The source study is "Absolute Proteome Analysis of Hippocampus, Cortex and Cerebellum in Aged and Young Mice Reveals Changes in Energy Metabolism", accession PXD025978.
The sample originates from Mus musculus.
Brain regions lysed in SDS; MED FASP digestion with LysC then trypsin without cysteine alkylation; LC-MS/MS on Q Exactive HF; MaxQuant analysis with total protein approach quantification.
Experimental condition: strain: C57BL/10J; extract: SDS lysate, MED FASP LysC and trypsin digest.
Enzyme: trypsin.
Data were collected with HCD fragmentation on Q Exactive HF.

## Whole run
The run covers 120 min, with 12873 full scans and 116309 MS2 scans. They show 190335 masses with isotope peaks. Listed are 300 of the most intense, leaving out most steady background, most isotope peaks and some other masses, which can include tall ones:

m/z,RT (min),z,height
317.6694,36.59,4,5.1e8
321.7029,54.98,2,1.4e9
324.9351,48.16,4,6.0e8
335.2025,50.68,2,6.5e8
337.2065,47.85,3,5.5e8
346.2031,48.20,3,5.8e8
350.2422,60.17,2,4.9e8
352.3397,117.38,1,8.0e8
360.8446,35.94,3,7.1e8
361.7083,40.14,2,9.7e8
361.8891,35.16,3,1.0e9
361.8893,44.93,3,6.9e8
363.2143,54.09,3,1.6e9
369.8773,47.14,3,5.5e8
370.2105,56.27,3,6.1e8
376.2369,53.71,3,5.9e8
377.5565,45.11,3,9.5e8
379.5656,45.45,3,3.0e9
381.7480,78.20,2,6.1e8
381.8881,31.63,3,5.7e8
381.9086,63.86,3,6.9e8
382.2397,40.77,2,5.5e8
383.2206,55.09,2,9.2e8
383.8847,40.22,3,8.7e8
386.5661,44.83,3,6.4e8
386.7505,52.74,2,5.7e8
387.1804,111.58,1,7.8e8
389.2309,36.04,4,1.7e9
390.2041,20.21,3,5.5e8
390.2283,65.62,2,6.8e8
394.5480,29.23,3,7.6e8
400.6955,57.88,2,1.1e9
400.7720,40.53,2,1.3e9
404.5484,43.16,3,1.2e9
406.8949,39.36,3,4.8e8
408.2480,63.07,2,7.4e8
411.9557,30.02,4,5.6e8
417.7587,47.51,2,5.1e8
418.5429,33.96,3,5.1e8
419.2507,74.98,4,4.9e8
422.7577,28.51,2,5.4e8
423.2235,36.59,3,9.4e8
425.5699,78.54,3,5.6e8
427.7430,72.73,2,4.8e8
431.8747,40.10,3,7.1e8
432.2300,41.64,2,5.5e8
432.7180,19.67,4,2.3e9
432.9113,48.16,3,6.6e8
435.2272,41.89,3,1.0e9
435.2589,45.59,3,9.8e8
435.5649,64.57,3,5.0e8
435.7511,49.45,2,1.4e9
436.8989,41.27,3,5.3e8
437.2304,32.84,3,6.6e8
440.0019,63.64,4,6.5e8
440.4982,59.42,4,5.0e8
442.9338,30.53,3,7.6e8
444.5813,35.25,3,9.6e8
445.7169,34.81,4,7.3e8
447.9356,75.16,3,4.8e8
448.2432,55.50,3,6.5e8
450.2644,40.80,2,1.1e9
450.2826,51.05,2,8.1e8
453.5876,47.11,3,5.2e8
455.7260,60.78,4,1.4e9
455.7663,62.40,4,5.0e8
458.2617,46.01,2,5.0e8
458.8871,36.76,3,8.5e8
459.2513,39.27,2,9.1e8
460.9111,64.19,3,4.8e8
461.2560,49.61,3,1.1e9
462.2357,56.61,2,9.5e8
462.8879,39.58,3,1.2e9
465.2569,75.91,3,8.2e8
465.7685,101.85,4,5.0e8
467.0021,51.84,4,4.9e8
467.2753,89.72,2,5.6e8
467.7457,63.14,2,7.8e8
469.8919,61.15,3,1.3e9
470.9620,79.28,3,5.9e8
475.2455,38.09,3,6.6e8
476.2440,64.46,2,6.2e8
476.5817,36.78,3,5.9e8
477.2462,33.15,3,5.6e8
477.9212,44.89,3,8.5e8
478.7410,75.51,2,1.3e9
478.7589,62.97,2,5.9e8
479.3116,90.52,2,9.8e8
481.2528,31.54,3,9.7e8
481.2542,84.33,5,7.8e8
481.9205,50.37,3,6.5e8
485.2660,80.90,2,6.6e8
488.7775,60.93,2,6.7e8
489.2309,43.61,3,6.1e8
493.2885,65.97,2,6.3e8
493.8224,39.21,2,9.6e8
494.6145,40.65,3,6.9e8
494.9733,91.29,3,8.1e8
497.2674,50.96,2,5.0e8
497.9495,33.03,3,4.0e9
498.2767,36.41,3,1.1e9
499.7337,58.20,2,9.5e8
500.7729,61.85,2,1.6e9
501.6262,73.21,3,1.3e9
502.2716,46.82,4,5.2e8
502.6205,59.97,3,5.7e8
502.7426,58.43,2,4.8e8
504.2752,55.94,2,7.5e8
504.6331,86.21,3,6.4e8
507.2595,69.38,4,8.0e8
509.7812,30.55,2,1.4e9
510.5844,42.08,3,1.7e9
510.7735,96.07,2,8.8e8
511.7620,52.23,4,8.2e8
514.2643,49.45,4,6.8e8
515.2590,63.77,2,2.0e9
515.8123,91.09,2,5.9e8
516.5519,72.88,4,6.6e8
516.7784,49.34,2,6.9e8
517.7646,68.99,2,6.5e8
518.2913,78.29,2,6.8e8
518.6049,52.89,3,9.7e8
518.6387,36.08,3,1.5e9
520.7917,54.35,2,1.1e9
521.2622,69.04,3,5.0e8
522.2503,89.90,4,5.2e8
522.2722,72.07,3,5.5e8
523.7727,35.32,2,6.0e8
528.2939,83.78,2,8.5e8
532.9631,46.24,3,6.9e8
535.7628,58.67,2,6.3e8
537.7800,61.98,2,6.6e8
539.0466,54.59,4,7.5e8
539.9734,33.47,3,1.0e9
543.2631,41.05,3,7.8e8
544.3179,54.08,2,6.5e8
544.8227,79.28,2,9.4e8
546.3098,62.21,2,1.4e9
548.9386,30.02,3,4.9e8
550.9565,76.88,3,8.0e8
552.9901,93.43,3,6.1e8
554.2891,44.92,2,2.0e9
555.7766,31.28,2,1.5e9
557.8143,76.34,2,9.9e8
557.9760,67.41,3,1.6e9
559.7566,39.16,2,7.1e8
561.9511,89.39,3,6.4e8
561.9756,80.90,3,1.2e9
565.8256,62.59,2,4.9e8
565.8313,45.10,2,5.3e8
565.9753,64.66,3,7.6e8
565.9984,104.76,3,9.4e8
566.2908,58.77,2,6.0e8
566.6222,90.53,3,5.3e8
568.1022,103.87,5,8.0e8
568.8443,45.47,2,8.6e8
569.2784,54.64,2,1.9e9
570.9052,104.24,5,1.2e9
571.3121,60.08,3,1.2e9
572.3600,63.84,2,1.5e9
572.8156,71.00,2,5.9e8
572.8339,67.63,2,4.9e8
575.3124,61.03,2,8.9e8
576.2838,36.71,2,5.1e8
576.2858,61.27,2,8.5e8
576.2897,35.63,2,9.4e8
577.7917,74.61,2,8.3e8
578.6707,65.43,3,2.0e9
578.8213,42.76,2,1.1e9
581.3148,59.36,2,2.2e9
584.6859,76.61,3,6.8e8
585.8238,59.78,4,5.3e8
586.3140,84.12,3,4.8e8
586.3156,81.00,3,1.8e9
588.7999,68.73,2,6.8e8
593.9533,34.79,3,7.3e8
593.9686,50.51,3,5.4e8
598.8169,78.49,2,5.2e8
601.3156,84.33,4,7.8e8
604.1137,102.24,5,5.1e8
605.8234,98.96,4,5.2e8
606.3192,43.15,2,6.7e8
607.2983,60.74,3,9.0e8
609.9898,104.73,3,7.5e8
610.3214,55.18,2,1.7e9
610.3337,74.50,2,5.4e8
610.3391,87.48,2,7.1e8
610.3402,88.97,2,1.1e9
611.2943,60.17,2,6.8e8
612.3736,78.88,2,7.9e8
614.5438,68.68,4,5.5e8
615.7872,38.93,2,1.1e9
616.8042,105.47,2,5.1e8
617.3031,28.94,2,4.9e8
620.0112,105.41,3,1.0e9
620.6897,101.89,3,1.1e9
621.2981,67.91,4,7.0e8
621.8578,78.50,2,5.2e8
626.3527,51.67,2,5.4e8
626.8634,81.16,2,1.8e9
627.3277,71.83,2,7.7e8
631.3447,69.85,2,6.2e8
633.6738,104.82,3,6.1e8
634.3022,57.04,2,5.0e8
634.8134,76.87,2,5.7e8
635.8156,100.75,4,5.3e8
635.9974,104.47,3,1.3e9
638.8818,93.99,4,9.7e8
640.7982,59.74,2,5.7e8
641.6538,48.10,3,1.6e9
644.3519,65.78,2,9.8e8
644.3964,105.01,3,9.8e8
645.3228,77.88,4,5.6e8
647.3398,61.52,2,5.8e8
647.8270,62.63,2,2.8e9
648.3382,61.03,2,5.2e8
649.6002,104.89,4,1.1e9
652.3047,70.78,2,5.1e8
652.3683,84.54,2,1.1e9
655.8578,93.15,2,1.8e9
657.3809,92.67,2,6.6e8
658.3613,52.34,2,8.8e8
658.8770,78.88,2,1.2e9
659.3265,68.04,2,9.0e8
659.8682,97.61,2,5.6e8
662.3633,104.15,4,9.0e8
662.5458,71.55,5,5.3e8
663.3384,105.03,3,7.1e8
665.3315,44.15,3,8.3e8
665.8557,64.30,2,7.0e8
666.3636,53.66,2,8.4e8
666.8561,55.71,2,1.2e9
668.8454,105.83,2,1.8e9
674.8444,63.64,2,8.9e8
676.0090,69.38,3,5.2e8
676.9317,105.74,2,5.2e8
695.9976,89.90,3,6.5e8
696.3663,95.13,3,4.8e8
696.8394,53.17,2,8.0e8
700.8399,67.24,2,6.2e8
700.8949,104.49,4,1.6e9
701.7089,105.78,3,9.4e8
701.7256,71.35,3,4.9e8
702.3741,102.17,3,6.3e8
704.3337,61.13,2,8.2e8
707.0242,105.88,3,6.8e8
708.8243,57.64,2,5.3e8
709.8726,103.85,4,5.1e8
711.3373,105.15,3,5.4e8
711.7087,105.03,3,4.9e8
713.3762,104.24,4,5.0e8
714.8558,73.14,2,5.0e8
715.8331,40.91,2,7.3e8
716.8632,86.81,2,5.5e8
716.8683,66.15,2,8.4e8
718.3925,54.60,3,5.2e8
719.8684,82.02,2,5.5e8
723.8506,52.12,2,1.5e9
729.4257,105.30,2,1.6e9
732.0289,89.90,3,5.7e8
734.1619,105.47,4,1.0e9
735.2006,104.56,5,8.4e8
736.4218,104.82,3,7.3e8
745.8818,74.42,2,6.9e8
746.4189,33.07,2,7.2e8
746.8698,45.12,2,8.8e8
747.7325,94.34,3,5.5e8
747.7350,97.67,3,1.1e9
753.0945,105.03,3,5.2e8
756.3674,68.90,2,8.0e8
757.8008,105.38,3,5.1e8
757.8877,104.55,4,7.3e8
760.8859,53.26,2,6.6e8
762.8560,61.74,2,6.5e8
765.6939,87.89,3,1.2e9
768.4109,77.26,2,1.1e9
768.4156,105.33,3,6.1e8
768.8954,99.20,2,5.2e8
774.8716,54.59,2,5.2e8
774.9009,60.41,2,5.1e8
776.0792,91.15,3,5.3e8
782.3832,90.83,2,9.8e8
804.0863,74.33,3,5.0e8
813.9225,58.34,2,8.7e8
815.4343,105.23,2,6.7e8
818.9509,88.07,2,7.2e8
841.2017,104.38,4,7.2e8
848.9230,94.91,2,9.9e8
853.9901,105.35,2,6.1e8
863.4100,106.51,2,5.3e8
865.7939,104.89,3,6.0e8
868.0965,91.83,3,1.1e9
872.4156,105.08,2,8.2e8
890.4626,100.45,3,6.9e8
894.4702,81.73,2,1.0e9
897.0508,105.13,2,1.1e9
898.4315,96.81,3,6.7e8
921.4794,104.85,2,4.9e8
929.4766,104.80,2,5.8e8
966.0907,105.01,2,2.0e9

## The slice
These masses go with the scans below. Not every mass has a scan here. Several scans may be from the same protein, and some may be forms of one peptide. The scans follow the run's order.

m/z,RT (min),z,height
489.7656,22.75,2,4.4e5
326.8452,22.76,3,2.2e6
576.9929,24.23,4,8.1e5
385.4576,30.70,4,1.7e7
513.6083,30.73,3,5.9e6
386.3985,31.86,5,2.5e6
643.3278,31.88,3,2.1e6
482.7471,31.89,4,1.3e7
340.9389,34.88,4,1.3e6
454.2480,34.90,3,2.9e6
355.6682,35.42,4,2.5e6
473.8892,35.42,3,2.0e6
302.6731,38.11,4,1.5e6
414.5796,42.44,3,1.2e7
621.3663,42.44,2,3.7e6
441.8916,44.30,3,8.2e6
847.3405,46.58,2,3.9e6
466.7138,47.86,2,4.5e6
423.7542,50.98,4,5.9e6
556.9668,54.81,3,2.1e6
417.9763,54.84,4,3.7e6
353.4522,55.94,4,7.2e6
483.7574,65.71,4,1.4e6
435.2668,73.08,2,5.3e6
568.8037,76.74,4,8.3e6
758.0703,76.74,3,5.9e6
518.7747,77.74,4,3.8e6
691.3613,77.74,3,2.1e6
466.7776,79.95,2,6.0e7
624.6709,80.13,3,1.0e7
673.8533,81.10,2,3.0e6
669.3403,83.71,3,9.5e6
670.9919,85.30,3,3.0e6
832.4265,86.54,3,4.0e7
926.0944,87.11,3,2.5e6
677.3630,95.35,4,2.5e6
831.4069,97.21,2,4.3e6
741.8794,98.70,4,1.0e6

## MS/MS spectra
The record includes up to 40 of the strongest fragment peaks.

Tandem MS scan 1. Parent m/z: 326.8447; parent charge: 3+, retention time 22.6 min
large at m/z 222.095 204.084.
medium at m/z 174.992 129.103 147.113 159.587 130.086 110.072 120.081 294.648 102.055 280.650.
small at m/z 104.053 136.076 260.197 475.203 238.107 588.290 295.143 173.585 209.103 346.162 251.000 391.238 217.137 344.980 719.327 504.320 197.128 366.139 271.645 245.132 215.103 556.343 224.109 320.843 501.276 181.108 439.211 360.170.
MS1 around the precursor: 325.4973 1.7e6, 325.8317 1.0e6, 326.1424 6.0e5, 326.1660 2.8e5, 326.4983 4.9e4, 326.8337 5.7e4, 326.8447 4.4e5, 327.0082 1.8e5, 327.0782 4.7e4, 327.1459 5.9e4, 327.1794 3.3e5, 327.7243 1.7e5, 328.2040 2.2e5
Peaks accounted for:
147.113  y1
260.197  y2
391.238  y3
504.320  y4
209.103  b2
346.162  b3
173.585  b3^2
475.203  b4
238.107  b4^2
588.290  b5
294.648  b5^2
719.327  b6
360.170  b6^2
129.103  y1-H2O
130.086  y1-NH3
181.108  a2
320.843  precursor-H2O^3
102.055  E immonium
104.053  M immonium
110.072  H immonium
Top candidate: HAHELMLK
Reliability: very high, 99%
Other contenders: none

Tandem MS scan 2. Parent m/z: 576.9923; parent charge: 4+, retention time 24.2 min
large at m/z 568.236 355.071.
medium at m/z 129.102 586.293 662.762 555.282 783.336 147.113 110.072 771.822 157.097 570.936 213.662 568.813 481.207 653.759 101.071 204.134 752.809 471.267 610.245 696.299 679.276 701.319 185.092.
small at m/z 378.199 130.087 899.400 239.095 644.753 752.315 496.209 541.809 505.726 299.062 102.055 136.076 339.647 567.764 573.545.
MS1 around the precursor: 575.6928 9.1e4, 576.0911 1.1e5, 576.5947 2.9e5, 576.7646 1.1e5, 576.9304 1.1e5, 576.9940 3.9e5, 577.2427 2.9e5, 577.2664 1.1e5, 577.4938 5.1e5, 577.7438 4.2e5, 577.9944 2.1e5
Peaks accounted for:
147.113  y1
204.134  y2
378.199  y4
481.207  y5
568.236  y6
696.299  y7
783.336  y8
185.092  b2
662.762  b13^2
129.102  y1-H2O
130.087  y1-NH3
679.276  y7-NH3
339.647  y7-H2O^2
610.245  b12-H2O^2
653.759  b13-H2O^2
752.809  b15-H2O^2
157.097  a2
101.071  Q immonium
110.072  H immonium
Top candidate: SPTSDHVN[+0.9840]GHCTSPTSQSCSSGK
Reliability: moderate, 75%
Other contenders: none

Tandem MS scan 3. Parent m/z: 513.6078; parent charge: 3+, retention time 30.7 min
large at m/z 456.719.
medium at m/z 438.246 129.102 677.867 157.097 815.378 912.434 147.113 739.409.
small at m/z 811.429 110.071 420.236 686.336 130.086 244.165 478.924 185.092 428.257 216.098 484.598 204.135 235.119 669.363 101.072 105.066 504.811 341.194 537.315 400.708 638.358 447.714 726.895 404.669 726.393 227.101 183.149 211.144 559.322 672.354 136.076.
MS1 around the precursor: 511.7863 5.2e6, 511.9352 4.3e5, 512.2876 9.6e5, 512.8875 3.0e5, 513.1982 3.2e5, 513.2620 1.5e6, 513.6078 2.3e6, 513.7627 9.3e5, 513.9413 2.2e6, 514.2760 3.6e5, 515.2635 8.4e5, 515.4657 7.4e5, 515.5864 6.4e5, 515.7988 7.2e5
Peaks accounted for:
147.113  y1
204.135  y2
341.194  y3
438.246  y4
537.315  y5
638.358  y6
739.409  y7
677.867  y12^2
726.393  y13^2
484.598  y13^3
185.092  b2
672.354  b6
400.708  b7^2
129.102  y1-H2O
130.086  y1-NH3
420.236  y4-H2O
157.097  a2
101.072  Q immonium
110.071  H immonium
726.895  y13^2+i
Top candidate: SPSRPFQTTVPHGK
Reliability: very high, 99%
Other contenders: none

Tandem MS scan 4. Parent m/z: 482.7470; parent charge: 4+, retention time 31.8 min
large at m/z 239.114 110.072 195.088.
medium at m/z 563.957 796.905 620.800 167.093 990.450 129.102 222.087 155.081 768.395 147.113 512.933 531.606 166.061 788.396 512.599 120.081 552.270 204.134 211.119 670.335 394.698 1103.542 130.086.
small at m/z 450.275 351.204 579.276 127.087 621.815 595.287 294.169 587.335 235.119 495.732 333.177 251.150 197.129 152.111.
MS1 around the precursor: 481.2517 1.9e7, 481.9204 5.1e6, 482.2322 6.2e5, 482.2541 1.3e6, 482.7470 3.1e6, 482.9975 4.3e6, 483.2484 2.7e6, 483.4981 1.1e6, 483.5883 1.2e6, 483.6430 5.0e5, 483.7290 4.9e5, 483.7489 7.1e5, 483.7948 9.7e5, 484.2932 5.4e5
Peaks accounted for:
147.113  y1
204.134  y2
333.177  y3
167.093  y3^2
788.396  y7
394.698  y7^2
990.450  y9
495.732  y9^2
1103.542  y10
552.270  y10^2
620.800  y11^2
670.335  y12^2
768.395  y14^2
512.599  y14^3
796.905  y15^2
531.606  y15^3
563.957  y16^3
239.114  b2
129.102  y1-H2O
130.086  y1-NH3
211.119  a2
127.087  PG-CO internal
155.081  PG internal
197.129  PV internal
235.119  HP internal
251.150  HL internal
351.204  PGPV internal
450.275  PGPVV internal
587.335  PGPVVH internal
110.072  H immonium
512.933  y14^3+i
Top candidate: THPGPVVHLSDSPRDEGK
Reliability: very high, 99%
Other contenders: none

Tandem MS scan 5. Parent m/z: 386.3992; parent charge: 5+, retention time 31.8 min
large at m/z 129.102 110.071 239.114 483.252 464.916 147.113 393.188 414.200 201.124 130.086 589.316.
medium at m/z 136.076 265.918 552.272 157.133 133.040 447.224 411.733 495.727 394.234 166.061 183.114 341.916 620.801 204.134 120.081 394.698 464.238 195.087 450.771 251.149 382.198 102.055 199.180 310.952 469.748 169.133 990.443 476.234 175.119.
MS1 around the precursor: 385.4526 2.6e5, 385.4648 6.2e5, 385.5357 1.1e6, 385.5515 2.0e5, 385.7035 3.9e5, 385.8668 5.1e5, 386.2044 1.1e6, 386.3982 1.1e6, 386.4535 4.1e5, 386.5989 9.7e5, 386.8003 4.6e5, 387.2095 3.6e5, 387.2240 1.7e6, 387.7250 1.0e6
The same neutral mass as scan 4, at another charge and at about the same time. Shared peaks include that scan's b2, y1, y2, y7^2, y9, y9^2, y10^2 and y11^2.
Peaks accounted for:
147.113  y1
204.134  y2
394.698  y7^2
990.443  y9
495.727  y9^2
552.272  y10^2
620.801  y11^2
414.200  y11^3
447.224  y12^3
239.114  b2
393.188  b4
589.316  b6
129.102  y1-H2O
130.086  y1-NH3
183.114  LS-H2O internal
201.124  LS internal
251.149  HL internal
102.055  E immonium
110.071  H immonium
Top candidate: THPGPVVHLSDSPRDEGK
Reliability: very high, 99%
Other contenders: none

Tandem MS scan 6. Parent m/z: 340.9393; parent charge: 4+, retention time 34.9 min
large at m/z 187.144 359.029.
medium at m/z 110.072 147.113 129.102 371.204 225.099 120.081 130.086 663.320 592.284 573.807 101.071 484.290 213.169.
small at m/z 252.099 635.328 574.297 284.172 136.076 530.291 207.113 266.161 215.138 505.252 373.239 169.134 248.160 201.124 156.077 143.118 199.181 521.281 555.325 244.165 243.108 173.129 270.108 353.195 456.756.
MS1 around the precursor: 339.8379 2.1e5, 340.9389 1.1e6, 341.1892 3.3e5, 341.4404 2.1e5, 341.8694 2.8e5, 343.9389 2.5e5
Peaks accounted for:
147.113  y1
284.172  y2
371.204  y3
484.290  y4
555.325  y5
456.756  y9^2
530.291  y10^2
573.807  y11^2
215.138  b2
129.102  y1-H2O
130.086  y1-NH3
266.161  y2-H2O
353.195  y3-H2O
521.281  y10-H2O^2
187.144  a2
173.129  LS-CO internal
201.124  LS internal
225.099  SH internal
110.072  H immonium
120.081  F immonium
Top candidate: TLSFRGGSALSHK
Reliability: very high, 99%
Other contenders: none

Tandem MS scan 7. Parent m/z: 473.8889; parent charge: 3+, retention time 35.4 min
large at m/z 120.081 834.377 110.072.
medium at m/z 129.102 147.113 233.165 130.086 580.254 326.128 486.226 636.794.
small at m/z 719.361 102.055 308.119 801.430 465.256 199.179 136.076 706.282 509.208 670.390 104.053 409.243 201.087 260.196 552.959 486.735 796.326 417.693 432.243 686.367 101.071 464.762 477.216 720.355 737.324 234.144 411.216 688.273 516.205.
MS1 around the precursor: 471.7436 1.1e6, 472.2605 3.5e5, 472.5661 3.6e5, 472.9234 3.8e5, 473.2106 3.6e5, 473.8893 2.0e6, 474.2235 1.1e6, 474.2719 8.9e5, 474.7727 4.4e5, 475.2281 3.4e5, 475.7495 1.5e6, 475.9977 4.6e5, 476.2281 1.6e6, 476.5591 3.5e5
Peaks accounted for:
147.113  y1
737.324  y6
834.377  y7
417.693  y7^2
486.226  y8^2
580.254  y10^2
636.794  y11^2
129.102  y1-H2O
130.086  y1-NH3
477.216  y8-H2O^2
233.165  a2
326.128  GMH internal
688.273  PCERSD internal
102.055  E immonium
104.053  M immonium
110.072  H immonium
120.081  F immonium
Top candidate: FLGMHPCERSDK
Reliability: very high, 99%
Other contenders: none

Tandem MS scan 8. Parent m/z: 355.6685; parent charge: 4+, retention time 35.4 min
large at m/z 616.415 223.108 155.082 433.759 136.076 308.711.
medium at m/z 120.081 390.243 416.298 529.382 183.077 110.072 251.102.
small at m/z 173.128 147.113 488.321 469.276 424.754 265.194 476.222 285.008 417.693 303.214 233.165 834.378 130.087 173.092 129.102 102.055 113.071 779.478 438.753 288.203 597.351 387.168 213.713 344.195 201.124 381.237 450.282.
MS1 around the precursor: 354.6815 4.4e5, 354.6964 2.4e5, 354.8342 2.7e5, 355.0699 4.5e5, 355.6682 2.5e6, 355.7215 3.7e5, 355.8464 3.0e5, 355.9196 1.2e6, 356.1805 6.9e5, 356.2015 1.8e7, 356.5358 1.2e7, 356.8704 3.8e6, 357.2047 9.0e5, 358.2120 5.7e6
The same neutral mass as scan 7, at another charge and at about the same time. Shared peaks include that scan's y1, y7 and y7^2.
Peaks accounted for:
147.113  y1
834.378  y7
417.693  y7^2
387.168  y10^3
129.102  y1-H2O
130.087  y1-NH3
233.165  a2
102.055  E immonium
110.072  H immonium
120.081  F immonium
Top candidate: FLGMHPCERSDK
Reliability: high, 90%
Other contenders: none
Probably co-isolated: EASYSLIRK (3+), giving y2 303.214, y3 416.298, y4 529.382, y5 616.415, y6 779.478

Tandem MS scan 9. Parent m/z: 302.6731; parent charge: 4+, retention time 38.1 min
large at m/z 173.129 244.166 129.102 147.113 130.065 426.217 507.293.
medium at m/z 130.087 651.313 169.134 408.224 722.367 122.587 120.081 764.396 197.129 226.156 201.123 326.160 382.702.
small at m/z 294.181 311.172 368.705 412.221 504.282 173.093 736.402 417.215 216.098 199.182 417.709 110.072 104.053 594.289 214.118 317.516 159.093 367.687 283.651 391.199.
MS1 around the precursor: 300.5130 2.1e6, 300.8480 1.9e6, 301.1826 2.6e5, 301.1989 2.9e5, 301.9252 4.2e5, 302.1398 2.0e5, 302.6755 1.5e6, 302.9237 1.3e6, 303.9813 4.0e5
Peaks accounted for:
147.113  y1
244.166  y2
122.587  y2^2
317.516  y8^3
504.282  y9^2
201.123  b2
426.217  b8^2
129.102  y1-H2O
130.087  y1-NH3
226.156  y2-H2O
417.215  b8-H2O^2
417.709  b8-NH3^2
173.129  a2
110.072  H immonium
159.093  W immonium
Top candidate: SLGHRGWGLPK
Reliability: high, 85%
Other contenders: none

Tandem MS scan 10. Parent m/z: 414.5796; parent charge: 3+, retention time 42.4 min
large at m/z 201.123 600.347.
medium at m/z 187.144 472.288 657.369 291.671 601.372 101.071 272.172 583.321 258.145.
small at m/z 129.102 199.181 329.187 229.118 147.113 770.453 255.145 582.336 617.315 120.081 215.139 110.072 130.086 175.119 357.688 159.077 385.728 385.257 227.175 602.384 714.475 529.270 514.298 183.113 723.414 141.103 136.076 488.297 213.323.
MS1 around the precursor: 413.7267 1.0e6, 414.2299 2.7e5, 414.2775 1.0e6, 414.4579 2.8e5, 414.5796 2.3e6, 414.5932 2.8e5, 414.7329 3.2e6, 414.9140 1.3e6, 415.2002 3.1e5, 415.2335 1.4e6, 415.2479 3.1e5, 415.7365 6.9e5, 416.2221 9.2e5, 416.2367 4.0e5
Peaks accounted for:
147.113  y1
657.369  y5
329.187  y5^2
770.453  y6
385.728  y6^2
514.298  y9^2
215.139  b2
129.102  y1-H2O
130.086  y1-NH3
258.145  y2-NH3
187.144  a2
101.071  Q immonium
Top candidate: TLTGVLPERQK
Reliability: high, 90%
Other contenders: none

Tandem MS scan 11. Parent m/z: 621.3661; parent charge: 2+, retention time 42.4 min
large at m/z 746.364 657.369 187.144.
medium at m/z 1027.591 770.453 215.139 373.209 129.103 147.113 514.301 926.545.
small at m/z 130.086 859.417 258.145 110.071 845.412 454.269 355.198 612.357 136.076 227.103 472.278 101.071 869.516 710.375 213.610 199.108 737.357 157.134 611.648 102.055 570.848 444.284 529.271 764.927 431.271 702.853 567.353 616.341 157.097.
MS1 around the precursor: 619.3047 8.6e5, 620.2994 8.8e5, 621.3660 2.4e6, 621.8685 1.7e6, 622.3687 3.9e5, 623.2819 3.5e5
Same neutral mass as scan 10, at another charge and at about the same time. Shared peaks include scan 10's b2, y1, y5, y6 and y9^2.
Peaks accounted for:
147.113  y1
431.271  y3
657.369  y5
770.453  y6
869.516  y7
926.545  y8
1027.591  y9
514.301  y9^2
570.848  y10^2
215.139  b2
373.209  b4
472.278  b5
129.103  y1-H2O
130.086  y1-NH3
258.145  y2-NH3
355.198  b4-H2O
454.269  b5-H2O
567.353  b6-H2O
187.144  a2
444.284  a5
612.357  precursor-H2O^2
157.097  GV internal
199.108  PE-CO internal
227.103  PE internal
101.071  Q immonium
102.055  E immonium
Top candidate: TLTGVLPERQK
Reliability: very high, 99%
Other contenders: none

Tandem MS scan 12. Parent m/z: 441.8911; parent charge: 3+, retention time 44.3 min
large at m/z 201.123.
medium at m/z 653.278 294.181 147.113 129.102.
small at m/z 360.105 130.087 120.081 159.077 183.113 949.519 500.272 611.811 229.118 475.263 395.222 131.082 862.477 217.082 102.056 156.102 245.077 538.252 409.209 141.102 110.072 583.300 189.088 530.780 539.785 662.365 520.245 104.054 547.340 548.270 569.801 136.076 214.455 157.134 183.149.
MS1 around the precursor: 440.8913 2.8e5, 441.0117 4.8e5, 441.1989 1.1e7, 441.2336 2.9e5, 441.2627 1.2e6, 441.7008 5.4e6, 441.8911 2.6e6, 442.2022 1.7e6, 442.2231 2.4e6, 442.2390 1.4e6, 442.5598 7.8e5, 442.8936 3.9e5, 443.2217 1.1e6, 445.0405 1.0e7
Peaks accounted for:
147.113  y1
547.340  y4
662.365  y5
862.477  y7
949.519  y8
475.263  y8^2
539.785  y9^2
583.300  y10^2
611.811  y11^2
159.077  b2
129.102  y1-H2O
130.087  y1-NH3
530.780  y9-H2O^2
131.082  a2
102.056  E immonium
104.054  M immonium
Top candidate: TGSESSIDRLMK
Reliability: very high, 99%
Other contenders: none

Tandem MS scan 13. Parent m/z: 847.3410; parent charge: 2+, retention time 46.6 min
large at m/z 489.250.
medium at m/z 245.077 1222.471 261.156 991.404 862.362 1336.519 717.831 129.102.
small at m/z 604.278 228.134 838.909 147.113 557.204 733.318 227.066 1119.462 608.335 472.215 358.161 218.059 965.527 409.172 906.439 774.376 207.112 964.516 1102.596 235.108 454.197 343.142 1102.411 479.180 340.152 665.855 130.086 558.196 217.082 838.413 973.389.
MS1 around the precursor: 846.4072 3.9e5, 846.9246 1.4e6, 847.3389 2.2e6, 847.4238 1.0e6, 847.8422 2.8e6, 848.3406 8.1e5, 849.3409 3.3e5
Peaks accounted for:
147.113  y1
261.156  y2
489.250  y4
604.278  y5
733.318  y6
862.362  y7
991.404  y8
1119.462  y9
1222.471  y10
1336.519  y11
245.077  b2
358.161  b3
129.102  y1-H2O
130.086  y1-NH3
973.389  y8-H2O
227.066  b2-H2O
340.152  b3-H2O
454.197  b4-H2O
557.204  b5-H2O
217.082  a2
218.059  NC internal
228.134  LN internal
343.142  PMN internal
Top candidate: EDLNCQEEEDPMNK
Reliability: very high, 99%
Other contenders: none

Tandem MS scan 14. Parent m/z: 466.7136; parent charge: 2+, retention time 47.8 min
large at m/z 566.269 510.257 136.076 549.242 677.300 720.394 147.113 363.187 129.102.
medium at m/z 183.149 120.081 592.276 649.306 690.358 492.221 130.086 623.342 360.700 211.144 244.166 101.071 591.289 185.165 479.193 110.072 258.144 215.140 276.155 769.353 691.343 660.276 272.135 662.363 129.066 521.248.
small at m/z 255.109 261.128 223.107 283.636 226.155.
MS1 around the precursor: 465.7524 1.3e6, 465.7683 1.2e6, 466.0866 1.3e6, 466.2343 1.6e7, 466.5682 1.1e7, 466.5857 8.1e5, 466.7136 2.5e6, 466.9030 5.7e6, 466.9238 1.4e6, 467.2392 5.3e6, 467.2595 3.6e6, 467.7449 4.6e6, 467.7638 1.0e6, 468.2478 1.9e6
Peaks accounted for:
147.113  y1
276.155  y2
769.353  y7
129.102  y1-H2O
130.086  y1-NH3
258.144  y2-H2O
223.107  a2
120.081  F immonium
136.076  Y immonium
Top candidate: YSCVFGEK
Reliability: high, 90%
Other contenders: none
Probably co-isolated: DRYGGQPLFSEK (3+), giving b2 272.135, y3 363.187, b4 492.221, y4 510.257, b5 549.242, y5 623.342, b6 677.300, y6 720.394

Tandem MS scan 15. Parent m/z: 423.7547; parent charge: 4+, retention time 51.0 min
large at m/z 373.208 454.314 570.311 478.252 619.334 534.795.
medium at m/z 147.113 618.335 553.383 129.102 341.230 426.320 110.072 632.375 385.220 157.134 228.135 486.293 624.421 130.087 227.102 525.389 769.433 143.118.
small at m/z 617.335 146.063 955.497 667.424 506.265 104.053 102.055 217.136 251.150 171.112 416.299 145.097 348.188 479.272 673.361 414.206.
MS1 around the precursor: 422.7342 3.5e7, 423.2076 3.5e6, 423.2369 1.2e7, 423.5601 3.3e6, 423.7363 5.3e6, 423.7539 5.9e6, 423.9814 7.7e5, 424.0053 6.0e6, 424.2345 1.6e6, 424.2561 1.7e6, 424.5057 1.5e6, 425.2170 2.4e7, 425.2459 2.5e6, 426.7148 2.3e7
Peaks accounted for:
147.113  y1
416.299  y3
632.375  y5
769.433  y6
385.220  y6^2
955.497  y8
478.252  y8^2
534.795  y9^2
570.311  y10^2
341.230  b3
454.314  b4
553.383  b5
624.421  b6
129.102  y1-H2O
130.087  y1-NH3
426.320  a4
525.389  a5
143.118  VA-CO internal
171.112  VA internal
102.055  E immonium
110.072  H immonium
Top candidate: RLALVALGEHSELRK
Reliability: very high, 99%
Other contenders: none
Probably co-isolated: GGIMLPEK (2+), giving b3 228.135, y3 373.208, y4 486.293, y5 617.335

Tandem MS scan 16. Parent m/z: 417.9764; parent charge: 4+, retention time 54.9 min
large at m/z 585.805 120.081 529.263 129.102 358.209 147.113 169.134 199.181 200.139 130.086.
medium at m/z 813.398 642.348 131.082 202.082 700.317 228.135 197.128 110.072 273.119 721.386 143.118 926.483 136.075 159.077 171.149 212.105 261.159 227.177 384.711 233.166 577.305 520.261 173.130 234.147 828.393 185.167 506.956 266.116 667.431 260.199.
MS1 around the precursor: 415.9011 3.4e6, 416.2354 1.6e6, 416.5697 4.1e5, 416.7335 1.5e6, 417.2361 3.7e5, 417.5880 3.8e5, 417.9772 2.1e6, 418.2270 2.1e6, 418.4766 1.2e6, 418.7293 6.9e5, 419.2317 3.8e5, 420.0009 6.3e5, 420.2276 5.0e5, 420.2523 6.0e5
Peaks accounted for:
147.113  y1
261.159  y2
131.082  y2^2
358.209  y3
529.263  y9^2
585.805  y10^2
642.348  y11^2
159.077  b2
273.119  b3
129.102  y1-H2O
130.086  y1-NH3
520.261  y9-H2O^2
199.181  LL-CO internal
200.139  NL-CO internal
202.082  SN internal
212.105  PN internal
227.177  LL internal
228.135  NL internal
110.072  H immonium
120.081  F immonium
Top candidate: ASNLLLGFDRSHPNK
Reliability: very high, 99%
Other contenders: none

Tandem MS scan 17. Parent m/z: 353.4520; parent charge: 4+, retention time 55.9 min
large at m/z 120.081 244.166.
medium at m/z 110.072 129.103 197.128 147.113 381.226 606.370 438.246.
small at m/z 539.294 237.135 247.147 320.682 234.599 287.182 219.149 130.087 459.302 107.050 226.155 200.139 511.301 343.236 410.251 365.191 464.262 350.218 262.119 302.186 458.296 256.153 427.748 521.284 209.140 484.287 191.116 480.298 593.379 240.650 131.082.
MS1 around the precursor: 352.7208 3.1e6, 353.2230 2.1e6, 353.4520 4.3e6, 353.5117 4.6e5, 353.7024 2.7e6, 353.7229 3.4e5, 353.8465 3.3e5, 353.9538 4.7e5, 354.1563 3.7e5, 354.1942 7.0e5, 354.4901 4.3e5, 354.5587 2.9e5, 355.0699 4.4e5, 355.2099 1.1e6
Peaks accounted for:
147.113  y1
244.166  y2
343.236  y3
480.298  y4
240.650  y4^2
593.379  y5
427.748  y7^2
129.103  y1-H2O
130.087  y1-NH3
226.155  y2-H2O
381.226  b3-H2O
191.116  b3-H2O^2
438.246  b4-H2O
539.294  b5-H2O
197.128  VP internal
209.140  HV-CO internal
237.135  HV internal
262.119  FN internal
350.218  IHV internal
365.191  NIH internal
464.262  NIHV internal
110.072  H immonium
120.081  F immonium
Top candidate: ELRGTFNIHVPK
Reliability: very high, 99%
Other contenders: none

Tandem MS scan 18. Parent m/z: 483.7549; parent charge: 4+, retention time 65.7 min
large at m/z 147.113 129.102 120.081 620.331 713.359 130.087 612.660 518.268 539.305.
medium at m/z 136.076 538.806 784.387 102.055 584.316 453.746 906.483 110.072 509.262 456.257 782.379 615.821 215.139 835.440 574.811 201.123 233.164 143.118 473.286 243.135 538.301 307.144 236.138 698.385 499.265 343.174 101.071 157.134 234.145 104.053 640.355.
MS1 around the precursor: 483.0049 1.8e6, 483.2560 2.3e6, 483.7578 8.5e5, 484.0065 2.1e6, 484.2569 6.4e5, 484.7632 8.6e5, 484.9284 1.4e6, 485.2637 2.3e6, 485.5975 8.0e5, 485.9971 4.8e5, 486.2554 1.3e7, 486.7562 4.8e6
Peaks accounted for:
147.113  y1
234.145  y2
835.440  y7
906.483  y8
453.746  y8^2
518.268  y9^2
574.811  y10^2
343.174  b3
456.257  b4
584.316  b5
713.359  b6
129.102  y1-H2O
130.087  y1-NH3
509.262  y9-H2O^2
101.071  Q immonium
102.055  E immonium
Top candidate: ARDIQEALEACQTRISK
Reliability: very high, 99%
Other contenders: none

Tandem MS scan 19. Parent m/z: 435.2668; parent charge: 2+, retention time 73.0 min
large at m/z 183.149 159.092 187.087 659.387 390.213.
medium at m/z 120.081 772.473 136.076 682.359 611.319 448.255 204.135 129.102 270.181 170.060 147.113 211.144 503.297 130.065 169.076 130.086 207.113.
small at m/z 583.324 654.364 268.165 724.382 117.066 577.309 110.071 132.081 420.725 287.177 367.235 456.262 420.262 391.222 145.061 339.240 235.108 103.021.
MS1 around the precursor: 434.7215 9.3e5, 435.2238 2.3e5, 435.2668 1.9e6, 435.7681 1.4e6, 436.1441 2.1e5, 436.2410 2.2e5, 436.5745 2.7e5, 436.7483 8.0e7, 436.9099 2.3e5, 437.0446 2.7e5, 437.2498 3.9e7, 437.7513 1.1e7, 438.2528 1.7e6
Peaks accounted for:
147.113  y1
204.135  y2
390.213  y3
503.297  y4
659.387  y6
772.473  y7
211.144  b2
268.165  b3
367.235  b4
129.102  y1-H2O
130.086  y1-NH3
183.149  a2
339.240  a4
270.181  LGV internal
456.262  GVIW internal
159.092  W immonium
Top candidate: PLGVIWGK
Reliability: very high, 99%
Other contenders: none

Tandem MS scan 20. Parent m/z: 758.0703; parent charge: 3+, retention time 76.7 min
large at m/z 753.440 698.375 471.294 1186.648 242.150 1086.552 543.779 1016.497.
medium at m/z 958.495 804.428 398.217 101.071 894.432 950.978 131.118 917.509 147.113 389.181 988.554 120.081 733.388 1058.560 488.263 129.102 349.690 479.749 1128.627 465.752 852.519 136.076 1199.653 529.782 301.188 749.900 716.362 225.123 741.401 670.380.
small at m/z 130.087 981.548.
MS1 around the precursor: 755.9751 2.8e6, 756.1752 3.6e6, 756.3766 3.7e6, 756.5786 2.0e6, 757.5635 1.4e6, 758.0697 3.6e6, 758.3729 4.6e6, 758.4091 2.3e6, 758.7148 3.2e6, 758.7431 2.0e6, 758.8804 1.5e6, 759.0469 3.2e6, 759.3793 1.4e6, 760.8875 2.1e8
Peaks accounted for:
147.113  y1
471.294  y4
733.388  y6
804.428  y7
917.509  y8
988.554  y9
1186.648  y11
698.375  b6
349.690  b6^2
398.217  b7^2
958.495  b8
479.749  b8^2
1086.552  b9
543.779  b9^2
129.102  y1-H2O
130.087  y1-NH3
716.362  y6-NH3
670.380  a6
1058.560  a9
389.181  PYQ internal
101.071  Q immonium
120.081  F immonium
136.076  Y immonium
Top candidate: TVRHGFPYQPTALAFDPVQK
Reliability: very high, 99%
Other contenders: none
Probably co-isolated: IQMLDDTQEAFEVPQRAPGK (3+), giving b2 242.150, y3 301.188, y7 753.440, y9 981.548, y11 1199.653

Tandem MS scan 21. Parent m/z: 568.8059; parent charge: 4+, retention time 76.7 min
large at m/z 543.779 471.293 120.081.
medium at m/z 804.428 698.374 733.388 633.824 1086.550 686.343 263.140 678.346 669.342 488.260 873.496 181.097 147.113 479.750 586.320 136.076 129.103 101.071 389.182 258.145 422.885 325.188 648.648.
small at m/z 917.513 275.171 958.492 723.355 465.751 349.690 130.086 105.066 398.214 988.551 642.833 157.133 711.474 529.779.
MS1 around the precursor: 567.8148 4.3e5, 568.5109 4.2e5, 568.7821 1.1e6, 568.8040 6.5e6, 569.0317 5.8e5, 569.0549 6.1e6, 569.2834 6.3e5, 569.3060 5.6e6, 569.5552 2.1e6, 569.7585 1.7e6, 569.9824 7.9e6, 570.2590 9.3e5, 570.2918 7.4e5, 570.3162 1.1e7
Same neutral mass as scan 20, at another charge and at about the same time. Recurring here: scan 20's b9, b9^2, y1, y4, y6, y7, y8 and y9.
Peaks accounted for:
147.113  y1
275.171  y2
471.293  y4
586.320  y5
733.388  y6
804.428  y7
917.513  y8
988.551  y9
698.374  b6
349.690  b6^2
398.214  b7^2
958.492  b8
479.750  b8^2
1086.550  b9
543.779  b9^2
642.833  b11^2
678.346  b12^2
129.103  y1-H2O
130.086  y1-NH3
258.145  y2-NH3
633.824  b11-H2O^2
669.342  b12-H2O^2
325.188  PVQ internal
389.182  PYQ internal
101.071  Q immonium
120.081  F immonium
136.076  Y immonium
Top candidate: TVRHGFPYQPTALAFDPVQK
Reliability: very high, 99%
Other contenders: none

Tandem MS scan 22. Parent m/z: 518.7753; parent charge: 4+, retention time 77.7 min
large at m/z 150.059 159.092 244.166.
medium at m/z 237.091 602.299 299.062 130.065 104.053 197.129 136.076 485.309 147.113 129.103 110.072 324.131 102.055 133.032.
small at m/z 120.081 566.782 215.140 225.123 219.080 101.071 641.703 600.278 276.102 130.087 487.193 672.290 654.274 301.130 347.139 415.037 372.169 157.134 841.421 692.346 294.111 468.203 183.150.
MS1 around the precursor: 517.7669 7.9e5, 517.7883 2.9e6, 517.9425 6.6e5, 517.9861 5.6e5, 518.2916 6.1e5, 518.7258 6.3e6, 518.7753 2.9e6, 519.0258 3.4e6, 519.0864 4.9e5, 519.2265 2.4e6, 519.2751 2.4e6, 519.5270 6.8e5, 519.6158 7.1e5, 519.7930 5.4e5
Peaks accounted for:
147.113  y1
244.166  y2
485.309  y5
324.131  b3
487.193  b4
600.278  b5
841.421  b7
566.782  b10^2
602.299  b11^2
129.103  y1-H2O
130.087  y1-NH3
692.346  b13-H2O^2
372.169  AHY internal
101.071  Q immonium
110.072  H immonium
136.076  Y immonium
159.092  W immonium
Top candidate: DAHYLLQPHGAPTWGAIPK
Reliability: very high, 99%
Other contenders: none

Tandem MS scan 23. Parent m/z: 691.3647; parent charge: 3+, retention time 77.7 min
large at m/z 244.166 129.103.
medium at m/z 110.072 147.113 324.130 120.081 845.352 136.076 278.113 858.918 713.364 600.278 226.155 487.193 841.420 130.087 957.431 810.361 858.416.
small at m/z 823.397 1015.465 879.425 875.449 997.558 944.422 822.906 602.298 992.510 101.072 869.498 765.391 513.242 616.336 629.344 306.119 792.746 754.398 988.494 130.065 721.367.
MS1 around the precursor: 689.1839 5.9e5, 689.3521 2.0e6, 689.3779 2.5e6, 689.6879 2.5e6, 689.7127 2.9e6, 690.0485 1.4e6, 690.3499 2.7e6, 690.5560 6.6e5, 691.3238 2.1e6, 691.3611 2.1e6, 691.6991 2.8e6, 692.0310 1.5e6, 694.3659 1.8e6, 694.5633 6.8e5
The same neutral mass as scan 22, at another charge and at about the same time. The peaks in common include that scan's b3, b4, b5, b7, b11^2, y1 and y2.
Peaks accounted for:
147.113  y1
244.166  y2
869.498  y8
997.558  y10
616.336  y12^2
629.344  y17^3
324.130  b3
487.193  b4
600.278  b5
713.364  b6
841.420  b7
602.298  b11^2
822.906  b15^2
858.416  b16^2
129.103  y1-H2O
130.087  y1-NH3
226.155  y2-H2O
306.119  b3-H2O
513.242  PTWGA internal
101.072  Q immonium
110.072  H immonium
136.076  Y immonium
858.918  b16^2+i
Top candidate: DAHYLLQPHGAPTWGAIPK
Reliability: very high, 99%
Other contenders: none

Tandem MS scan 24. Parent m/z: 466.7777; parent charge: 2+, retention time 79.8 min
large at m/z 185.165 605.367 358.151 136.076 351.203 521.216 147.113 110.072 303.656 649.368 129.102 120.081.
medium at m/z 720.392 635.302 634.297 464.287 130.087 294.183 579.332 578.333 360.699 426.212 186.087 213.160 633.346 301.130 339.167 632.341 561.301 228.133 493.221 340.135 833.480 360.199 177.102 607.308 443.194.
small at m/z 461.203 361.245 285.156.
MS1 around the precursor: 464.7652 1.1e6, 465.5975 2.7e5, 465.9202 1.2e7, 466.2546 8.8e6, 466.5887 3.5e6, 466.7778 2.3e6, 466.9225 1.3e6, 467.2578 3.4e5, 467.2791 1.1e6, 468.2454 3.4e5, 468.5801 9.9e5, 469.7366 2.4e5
Peaks accounted for: no assignments
Top candidate: no confident match
Several fragments fit a peptide of similar m/z: GYHYIIANLGFK (3+), giving y1 147.113, y2 294.183, y3 351.203, b3 358.151, y4 464.287, b4 521.216, y5 578.333, b5 634.297, y6 649.368

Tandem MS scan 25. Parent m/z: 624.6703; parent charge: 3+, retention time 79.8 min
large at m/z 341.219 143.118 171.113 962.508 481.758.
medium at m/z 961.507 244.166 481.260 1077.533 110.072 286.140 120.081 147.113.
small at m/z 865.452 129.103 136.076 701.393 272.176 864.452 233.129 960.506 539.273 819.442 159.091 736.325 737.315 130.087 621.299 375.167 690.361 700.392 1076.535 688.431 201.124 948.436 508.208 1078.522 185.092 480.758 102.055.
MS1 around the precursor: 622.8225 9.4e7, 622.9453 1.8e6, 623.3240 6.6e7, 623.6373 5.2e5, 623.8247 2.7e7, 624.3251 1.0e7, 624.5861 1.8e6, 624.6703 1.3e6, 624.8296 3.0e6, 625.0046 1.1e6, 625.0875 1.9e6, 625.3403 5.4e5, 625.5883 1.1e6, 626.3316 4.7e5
Peaks accounted for:
147.113  y1
688.431  b6
129.103  y1-H2O
130.087  y1-NH3
201.124  y2-NH3
102.055  E immonium
110.072  H immonium
159.091  W immonium
Top candidate: HIRLPAPCPGLEPSWAK
Reliability: low, 60%
Other contenders: none

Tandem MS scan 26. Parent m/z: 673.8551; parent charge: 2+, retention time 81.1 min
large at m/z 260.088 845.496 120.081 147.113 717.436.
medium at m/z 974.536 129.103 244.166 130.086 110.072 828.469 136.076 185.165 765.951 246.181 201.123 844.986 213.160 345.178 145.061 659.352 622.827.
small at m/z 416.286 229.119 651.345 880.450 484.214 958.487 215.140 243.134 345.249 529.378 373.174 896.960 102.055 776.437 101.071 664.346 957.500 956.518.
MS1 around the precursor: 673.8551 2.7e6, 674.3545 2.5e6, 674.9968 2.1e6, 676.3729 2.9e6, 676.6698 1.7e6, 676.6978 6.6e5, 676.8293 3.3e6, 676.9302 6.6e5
Peaks accounted for:
147.113  y1
246.181  y2
345.249  y3
416.286  y4
529.378  y5
717.436  y7
845.496  y8
974.536  y9
145.061  b2
260.088  b3
373.174  b4
129.103  y1-H2O
130.086  y1-NH3
828.469  y8-NH3
956.518  y9-H2O
957.500  y9-NH3
345.178  a4
201.123  DL-CO internal
215.140  LE-CO internal
229.119  DL internal
243.134  LE internal
101.071  Q immonium
102.055  E immonium
Top candidate: SGDLEQGMLAVVK
Reliability: very high, 99%
Other contenders: none

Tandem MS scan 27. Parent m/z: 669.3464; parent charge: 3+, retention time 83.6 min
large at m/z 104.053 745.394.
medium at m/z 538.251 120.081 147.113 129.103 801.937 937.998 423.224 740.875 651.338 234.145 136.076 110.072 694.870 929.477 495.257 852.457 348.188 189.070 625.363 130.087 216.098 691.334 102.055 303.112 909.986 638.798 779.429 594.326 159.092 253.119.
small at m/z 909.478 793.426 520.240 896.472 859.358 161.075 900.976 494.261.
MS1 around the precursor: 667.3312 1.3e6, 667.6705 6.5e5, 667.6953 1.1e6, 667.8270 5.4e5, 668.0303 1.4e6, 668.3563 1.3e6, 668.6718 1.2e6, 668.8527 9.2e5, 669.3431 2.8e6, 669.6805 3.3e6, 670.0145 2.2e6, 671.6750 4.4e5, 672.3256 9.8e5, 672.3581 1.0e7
Peaks accounted for:
147.113  y1
234.145  y2
348.188  y3
495.257  y4
594.326  y5
694.870  y11^2
745.394  y12^2
801.937  y13^2
852.457  y14^2
909.478  y15^2
937.998  y16^2
189.070  b2
303.112  b3
129.103  y1-H2O
130.087  y1-NH3
793.426  y13-NH3^2
900.976  y15-NH3^2
929.477  y16-NH3^2
161.075  a2
216.098  NT internal
104.053  M immonium
120.081  F immonium
136.076  Y immonium
909.986  y15^2+i
Top candidate: MGNTLTSQYRFIVFNSK
Reliability: very high, 99%
Other contenders: none

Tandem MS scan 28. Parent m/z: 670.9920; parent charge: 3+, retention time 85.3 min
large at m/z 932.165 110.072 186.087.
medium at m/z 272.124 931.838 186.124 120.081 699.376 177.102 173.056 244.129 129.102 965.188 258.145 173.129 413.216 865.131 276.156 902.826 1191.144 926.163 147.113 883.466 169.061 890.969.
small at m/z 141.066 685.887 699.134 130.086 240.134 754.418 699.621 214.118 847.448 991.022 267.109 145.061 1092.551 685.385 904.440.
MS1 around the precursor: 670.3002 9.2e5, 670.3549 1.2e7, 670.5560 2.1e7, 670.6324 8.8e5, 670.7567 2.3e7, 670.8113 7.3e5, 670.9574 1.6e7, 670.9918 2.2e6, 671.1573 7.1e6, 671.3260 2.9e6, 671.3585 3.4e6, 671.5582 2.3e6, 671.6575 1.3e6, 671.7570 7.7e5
Peaks accounted for:
147.113  y1
1092.551  y10
129.102  y1-H2O
130.086  y1-NH3
244.129  y2-NH3
177.102  a2
120.081  F immonium
Top candidate: GFGTDEQAIIDCLGSRSNK
Reliability: low, 60%
Other contenders: none

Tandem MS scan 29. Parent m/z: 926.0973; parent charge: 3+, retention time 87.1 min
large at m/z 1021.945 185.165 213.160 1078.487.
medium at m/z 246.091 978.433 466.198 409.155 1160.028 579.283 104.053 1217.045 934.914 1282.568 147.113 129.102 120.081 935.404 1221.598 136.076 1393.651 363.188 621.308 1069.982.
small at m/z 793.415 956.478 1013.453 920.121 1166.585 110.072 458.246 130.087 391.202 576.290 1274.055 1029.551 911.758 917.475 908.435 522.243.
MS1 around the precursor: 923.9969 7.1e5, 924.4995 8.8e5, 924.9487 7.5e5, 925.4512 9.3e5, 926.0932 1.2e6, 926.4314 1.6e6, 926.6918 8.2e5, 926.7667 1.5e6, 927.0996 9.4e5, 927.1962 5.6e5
Peaks accounted for:
147.113  y1
363.188  y3
466.198  y4
579.283  y5
793.415  y7
956.478  y8
1221.598  y10
1393.651  y12
934.914  y16^2
978.433  y17^2
1021.945  y18^2
1078.487  y19^2
1160.028  y20^2
1217.045  y21^2
1282.568  y22^2
213.160  b2
458.246  b4
621.308  b5
129.102  y1-H2O
130.087  y1-NH3
1069.982  y19-NH3^2
1274.055  y22-NH3^2
185.165  a2
246.091  MN internal
391.202  NYL internal
409.155  MNY internal
522.243  MNYL internal
104.053  M immonium
110.072  H immonium
136.076  Y immonium
Top candidate: LVMNYLSSSQEMGDHQYTIICSEK
Reliability: very high, 99%
Other contenders: none

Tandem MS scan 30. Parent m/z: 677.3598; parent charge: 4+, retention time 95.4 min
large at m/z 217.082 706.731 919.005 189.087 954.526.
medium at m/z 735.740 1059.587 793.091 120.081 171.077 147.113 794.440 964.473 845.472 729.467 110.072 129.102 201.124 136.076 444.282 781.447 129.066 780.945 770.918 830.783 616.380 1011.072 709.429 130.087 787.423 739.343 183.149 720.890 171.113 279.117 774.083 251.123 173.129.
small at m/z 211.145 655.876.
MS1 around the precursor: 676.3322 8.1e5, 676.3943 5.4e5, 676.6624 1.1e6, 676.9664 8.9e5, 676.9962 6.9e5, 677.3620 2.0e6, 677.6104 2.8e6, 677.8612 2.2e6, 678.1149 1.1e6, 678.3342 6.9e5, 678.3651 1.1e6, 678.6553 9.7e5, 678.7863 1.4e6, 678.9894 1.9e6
Peaks accounted for:
147.113  y1
444.282  y4
709.429  y7
655.876  y13^2
780.945  y15^2
845.472  y16^2
919.005  y17^2
954.526  y18^2
1011.072  y19^2
1059.587  y20^2
706.731  y20^3
735.740  y21^3
774.083  y22^3
793.091  y23^3
830.783  y24^3
217.082  b2
129.102  y1-H2O
130.087  y1-NH3
189.087  a2
171.113  LG internal
173.129  SL-CO internal
183.149  PL-CO internal
201.124  SL internal
211.145  PL internal
110.072  H immonium
120.081  F immonium
781.447  y15^2+i
Top candidate: TDLGDSPLAFEHILTRGSSPPAPSLK
Reliability: very high, 99%
Other contenders: none

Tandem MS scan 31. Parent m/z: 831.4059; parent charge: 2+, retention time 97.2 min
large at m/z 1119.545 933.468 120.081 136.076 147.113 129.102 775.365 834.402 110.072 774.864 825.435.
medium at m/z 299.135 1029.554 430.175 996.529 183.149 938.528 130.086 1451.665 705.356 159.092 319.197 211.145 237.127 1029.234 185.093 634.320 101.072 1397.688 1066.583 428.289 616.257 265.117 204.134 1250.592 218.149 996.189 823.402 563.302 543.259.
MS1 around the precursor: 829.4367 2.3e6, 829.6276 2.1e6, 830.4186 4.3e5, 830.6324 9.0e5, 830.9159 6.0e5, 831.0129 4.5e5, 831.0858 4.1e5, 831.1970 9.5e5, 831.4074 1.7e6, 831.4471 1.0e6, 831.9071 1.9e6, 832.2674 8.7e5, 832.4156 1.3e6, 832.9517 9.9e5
Peaks accounted for:
147.113  y1
218.149  y2
319.197  y3
634.320  y5
705.356  y6
834.402  y7
933.468  y8
1119.545  y9
1250.592  y10
1451.665  y12
774.864  y13^2
211.145  b2
543.259  b5
129.102  y1-H2O
130.086  y1-NH3
183.149  a2
185.093  PS internal
299.135  PSN internal
430.175  PSNM internal
616.257  PSNMW internal
159.092  W immonium
775.365  y13^2+i
Top candidate: IPSNMWVEAWETAK
Reliability: very high, 99%
Other contenders: none

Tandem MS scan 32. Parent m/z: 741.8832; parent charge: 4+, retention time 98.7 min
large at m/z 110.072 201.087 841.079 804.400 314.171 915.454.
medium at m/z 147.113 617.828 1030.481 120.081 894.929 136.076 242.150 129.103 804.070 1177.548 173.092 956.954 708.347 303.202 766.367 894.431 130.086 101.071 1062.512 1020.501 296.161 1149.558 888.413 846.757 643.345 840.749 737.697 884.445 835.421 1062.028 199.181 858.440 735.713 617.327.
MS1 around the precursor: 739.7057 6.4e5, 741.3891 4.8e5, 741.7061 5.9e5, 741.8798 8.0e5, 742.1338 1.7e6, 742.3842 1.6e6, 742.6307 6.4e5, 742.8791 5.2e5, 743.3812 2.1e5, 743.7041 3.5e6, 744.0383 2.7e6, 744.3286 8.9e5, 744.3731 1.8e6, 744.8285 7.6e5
Peaks accounted for:
147.113  y1
303.202  y3
643.345  y6
858.440  y9
915.454  y10
1030.481  y11
1177.548  y12
888.413  y17^2
956.954  y18^2
1062.028  y20^2
708.347  y20^3
766.367  y22^3
804.070  y23^3
846.757  y24^3
884.445  y25^3
201.087  b2
314.171  b3
129.103  y1-H2O
130.086  y1-NH3
296.161  b3-H2O
173.092  a2
242.150  LQ internal
101.071  Q immonium
110.072  H immonium
120.081  F immonium
804.400  y23^3+i
Top candidate: EALLQLSSPLHFVNTHFN[+0.9840]GAGSPQDGVK
Reliability: high, 90%
Other contenders: none

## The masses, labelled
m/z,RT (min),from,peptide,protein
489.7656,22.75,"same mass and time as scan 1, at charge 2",HAHELMLK,Stxbp5l
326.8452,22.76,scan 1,HAHELMLK,Stxbp5l
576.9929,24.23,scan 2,SPTSDHVN[+0.9840]GHCTSPTSQSCSSGK (uncertain),"Stxbp5l, if the peptide is right"
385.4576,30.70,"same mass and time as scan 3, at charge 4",SPSRPFQTTVPHGK,Stxbp5l
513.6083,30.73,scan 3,SPSRPFQTTVPHGK,Stxbp5l
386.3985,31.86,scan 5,THPGPVVHLSDSPRDEGK,Stxbp5l
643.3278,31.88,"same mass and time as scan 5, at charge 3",THPGPVVHLSDSPRDEGK,Stxbp5l
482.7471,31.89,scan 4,THPGPVVHLSDSPRDEGK,Stxbp5l
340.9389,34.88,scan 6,TLSFRGGSALSHK,a variant or close relative of Sorl1
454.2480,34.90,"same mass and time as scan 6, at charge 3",TLSFRGGSALSHK,a variant or close relative of Sorl1
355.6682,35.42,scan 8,FLGMHPCERSDK,Copg1
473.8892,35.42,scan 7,FLGMHPCERSDK,Copg1
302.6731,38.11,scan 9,SLGHRGWGLPK,Cacna1g
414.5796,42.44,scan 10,TLTGVLPERQK,Ublcp1
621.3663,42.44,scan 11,TLTGVLPERQK,Ublcp1
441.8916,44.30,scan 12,TGSESSIDRLMK,Copg1
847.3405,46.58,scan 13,EDLNCQEEEDPMNK,Eif3g
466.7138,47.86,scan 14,YSCVFGEK,Emb
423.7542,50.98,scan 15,RLALVALGEHSELRK,Cacna1g
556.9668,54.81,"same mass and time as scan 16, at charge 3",ASNLLLGFDRSHPNK,Sorl1
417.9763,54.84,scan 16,ASNLLLGFDRSHPNK,Sorl1
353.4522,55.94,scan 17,ELRGTFNIHVPK,Emb
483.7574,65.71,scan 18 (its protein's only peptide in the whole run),ARDIQEALEACQTRISK,Tmcc1 (rests on one peptide)
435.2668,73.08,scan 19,PLGVIWGK,Ublcp1
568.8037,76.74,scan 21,TVRHGFPYQPTALAFDPVQK,Stxbp5l
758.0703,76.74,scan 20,TVRHGFPYQPTALAFDPVQK,Stxbp5l
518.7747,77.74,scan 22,DAHYLLQPHGAPTWGAIPK,Cacna1g
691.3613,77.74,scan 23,DAHYLLQPHGAPTWGAIPK,Cacna1g
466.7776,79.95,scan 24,no label,-
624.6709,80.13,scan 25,HIRLPAPCPGLEPSWAK (uncertain),"Cacna1g, if the peptide is right"
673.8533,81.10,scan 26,SGDLEQGMLAVVK,Anxa11
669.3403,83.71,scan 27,MGNTLTSQYRFIVFNSK,Emb
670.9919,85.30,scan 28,GFGTDEQAIIDCLGSRSNK (uncertain),"Anxa11, if the peptide is right"
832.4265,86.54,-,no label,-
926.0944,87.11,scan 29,LVMNYLSSSQEMGDHQYTIICSEK,a variant or close relative of Stxbp5l
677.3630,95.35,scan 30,TDLGDSPLAFEHILTRGSSPPAPSLK,Sorl1
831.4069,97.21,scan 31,IPSNMWVEAWETAK,Rab3gap1
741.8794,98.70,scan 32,EALLQLSSPLHFVNTHFN[+0.9840]GAGSPQDGVK,Retreg2

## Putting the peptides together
- Scans 1, 3, 4, 5, 20, 21 and 29: 5 peptides of Syntaxin-binding protein 5-like (Stxbp5l, Q5DQR4) or of its close relatives. Scan 2 may belong here too.
- Scans 6, 16 and 30: 3 peptides of Sortilin-related receptor (Sorl1, O88307) or of its close relatives.
- Scans 7, 8 and 12: 2 peptides of Coatomer subunit gamma-1 (Copg1, Q9QZE5). These scans cover residues 351-362 and 807-818 of its 874 residues.
- Scans 9, 15, 22 and 23: 3 peptides of Voltage-dependent T-type calcium channel subunit alpha (Cacna1g, Q5SUF7). These scans cover residues 1019-1033, 2068-2078 and 2103-2121 of its 2381 residues. Scan 25 may belong here too.
- Scans 10, 11 and 19: 2 peptides of Ubiquitin-like domain-containing CTD phosphatase 1 (Ublcp1, Q8BGR9). These scans cover residues 34-44 and 231-238 of its 318 residues.
- Scans 14, 17 and 27: 3 peptides of Embigin (Emb, P21995). These scans cover residues 122-138 and 143-162 of its 330 residues.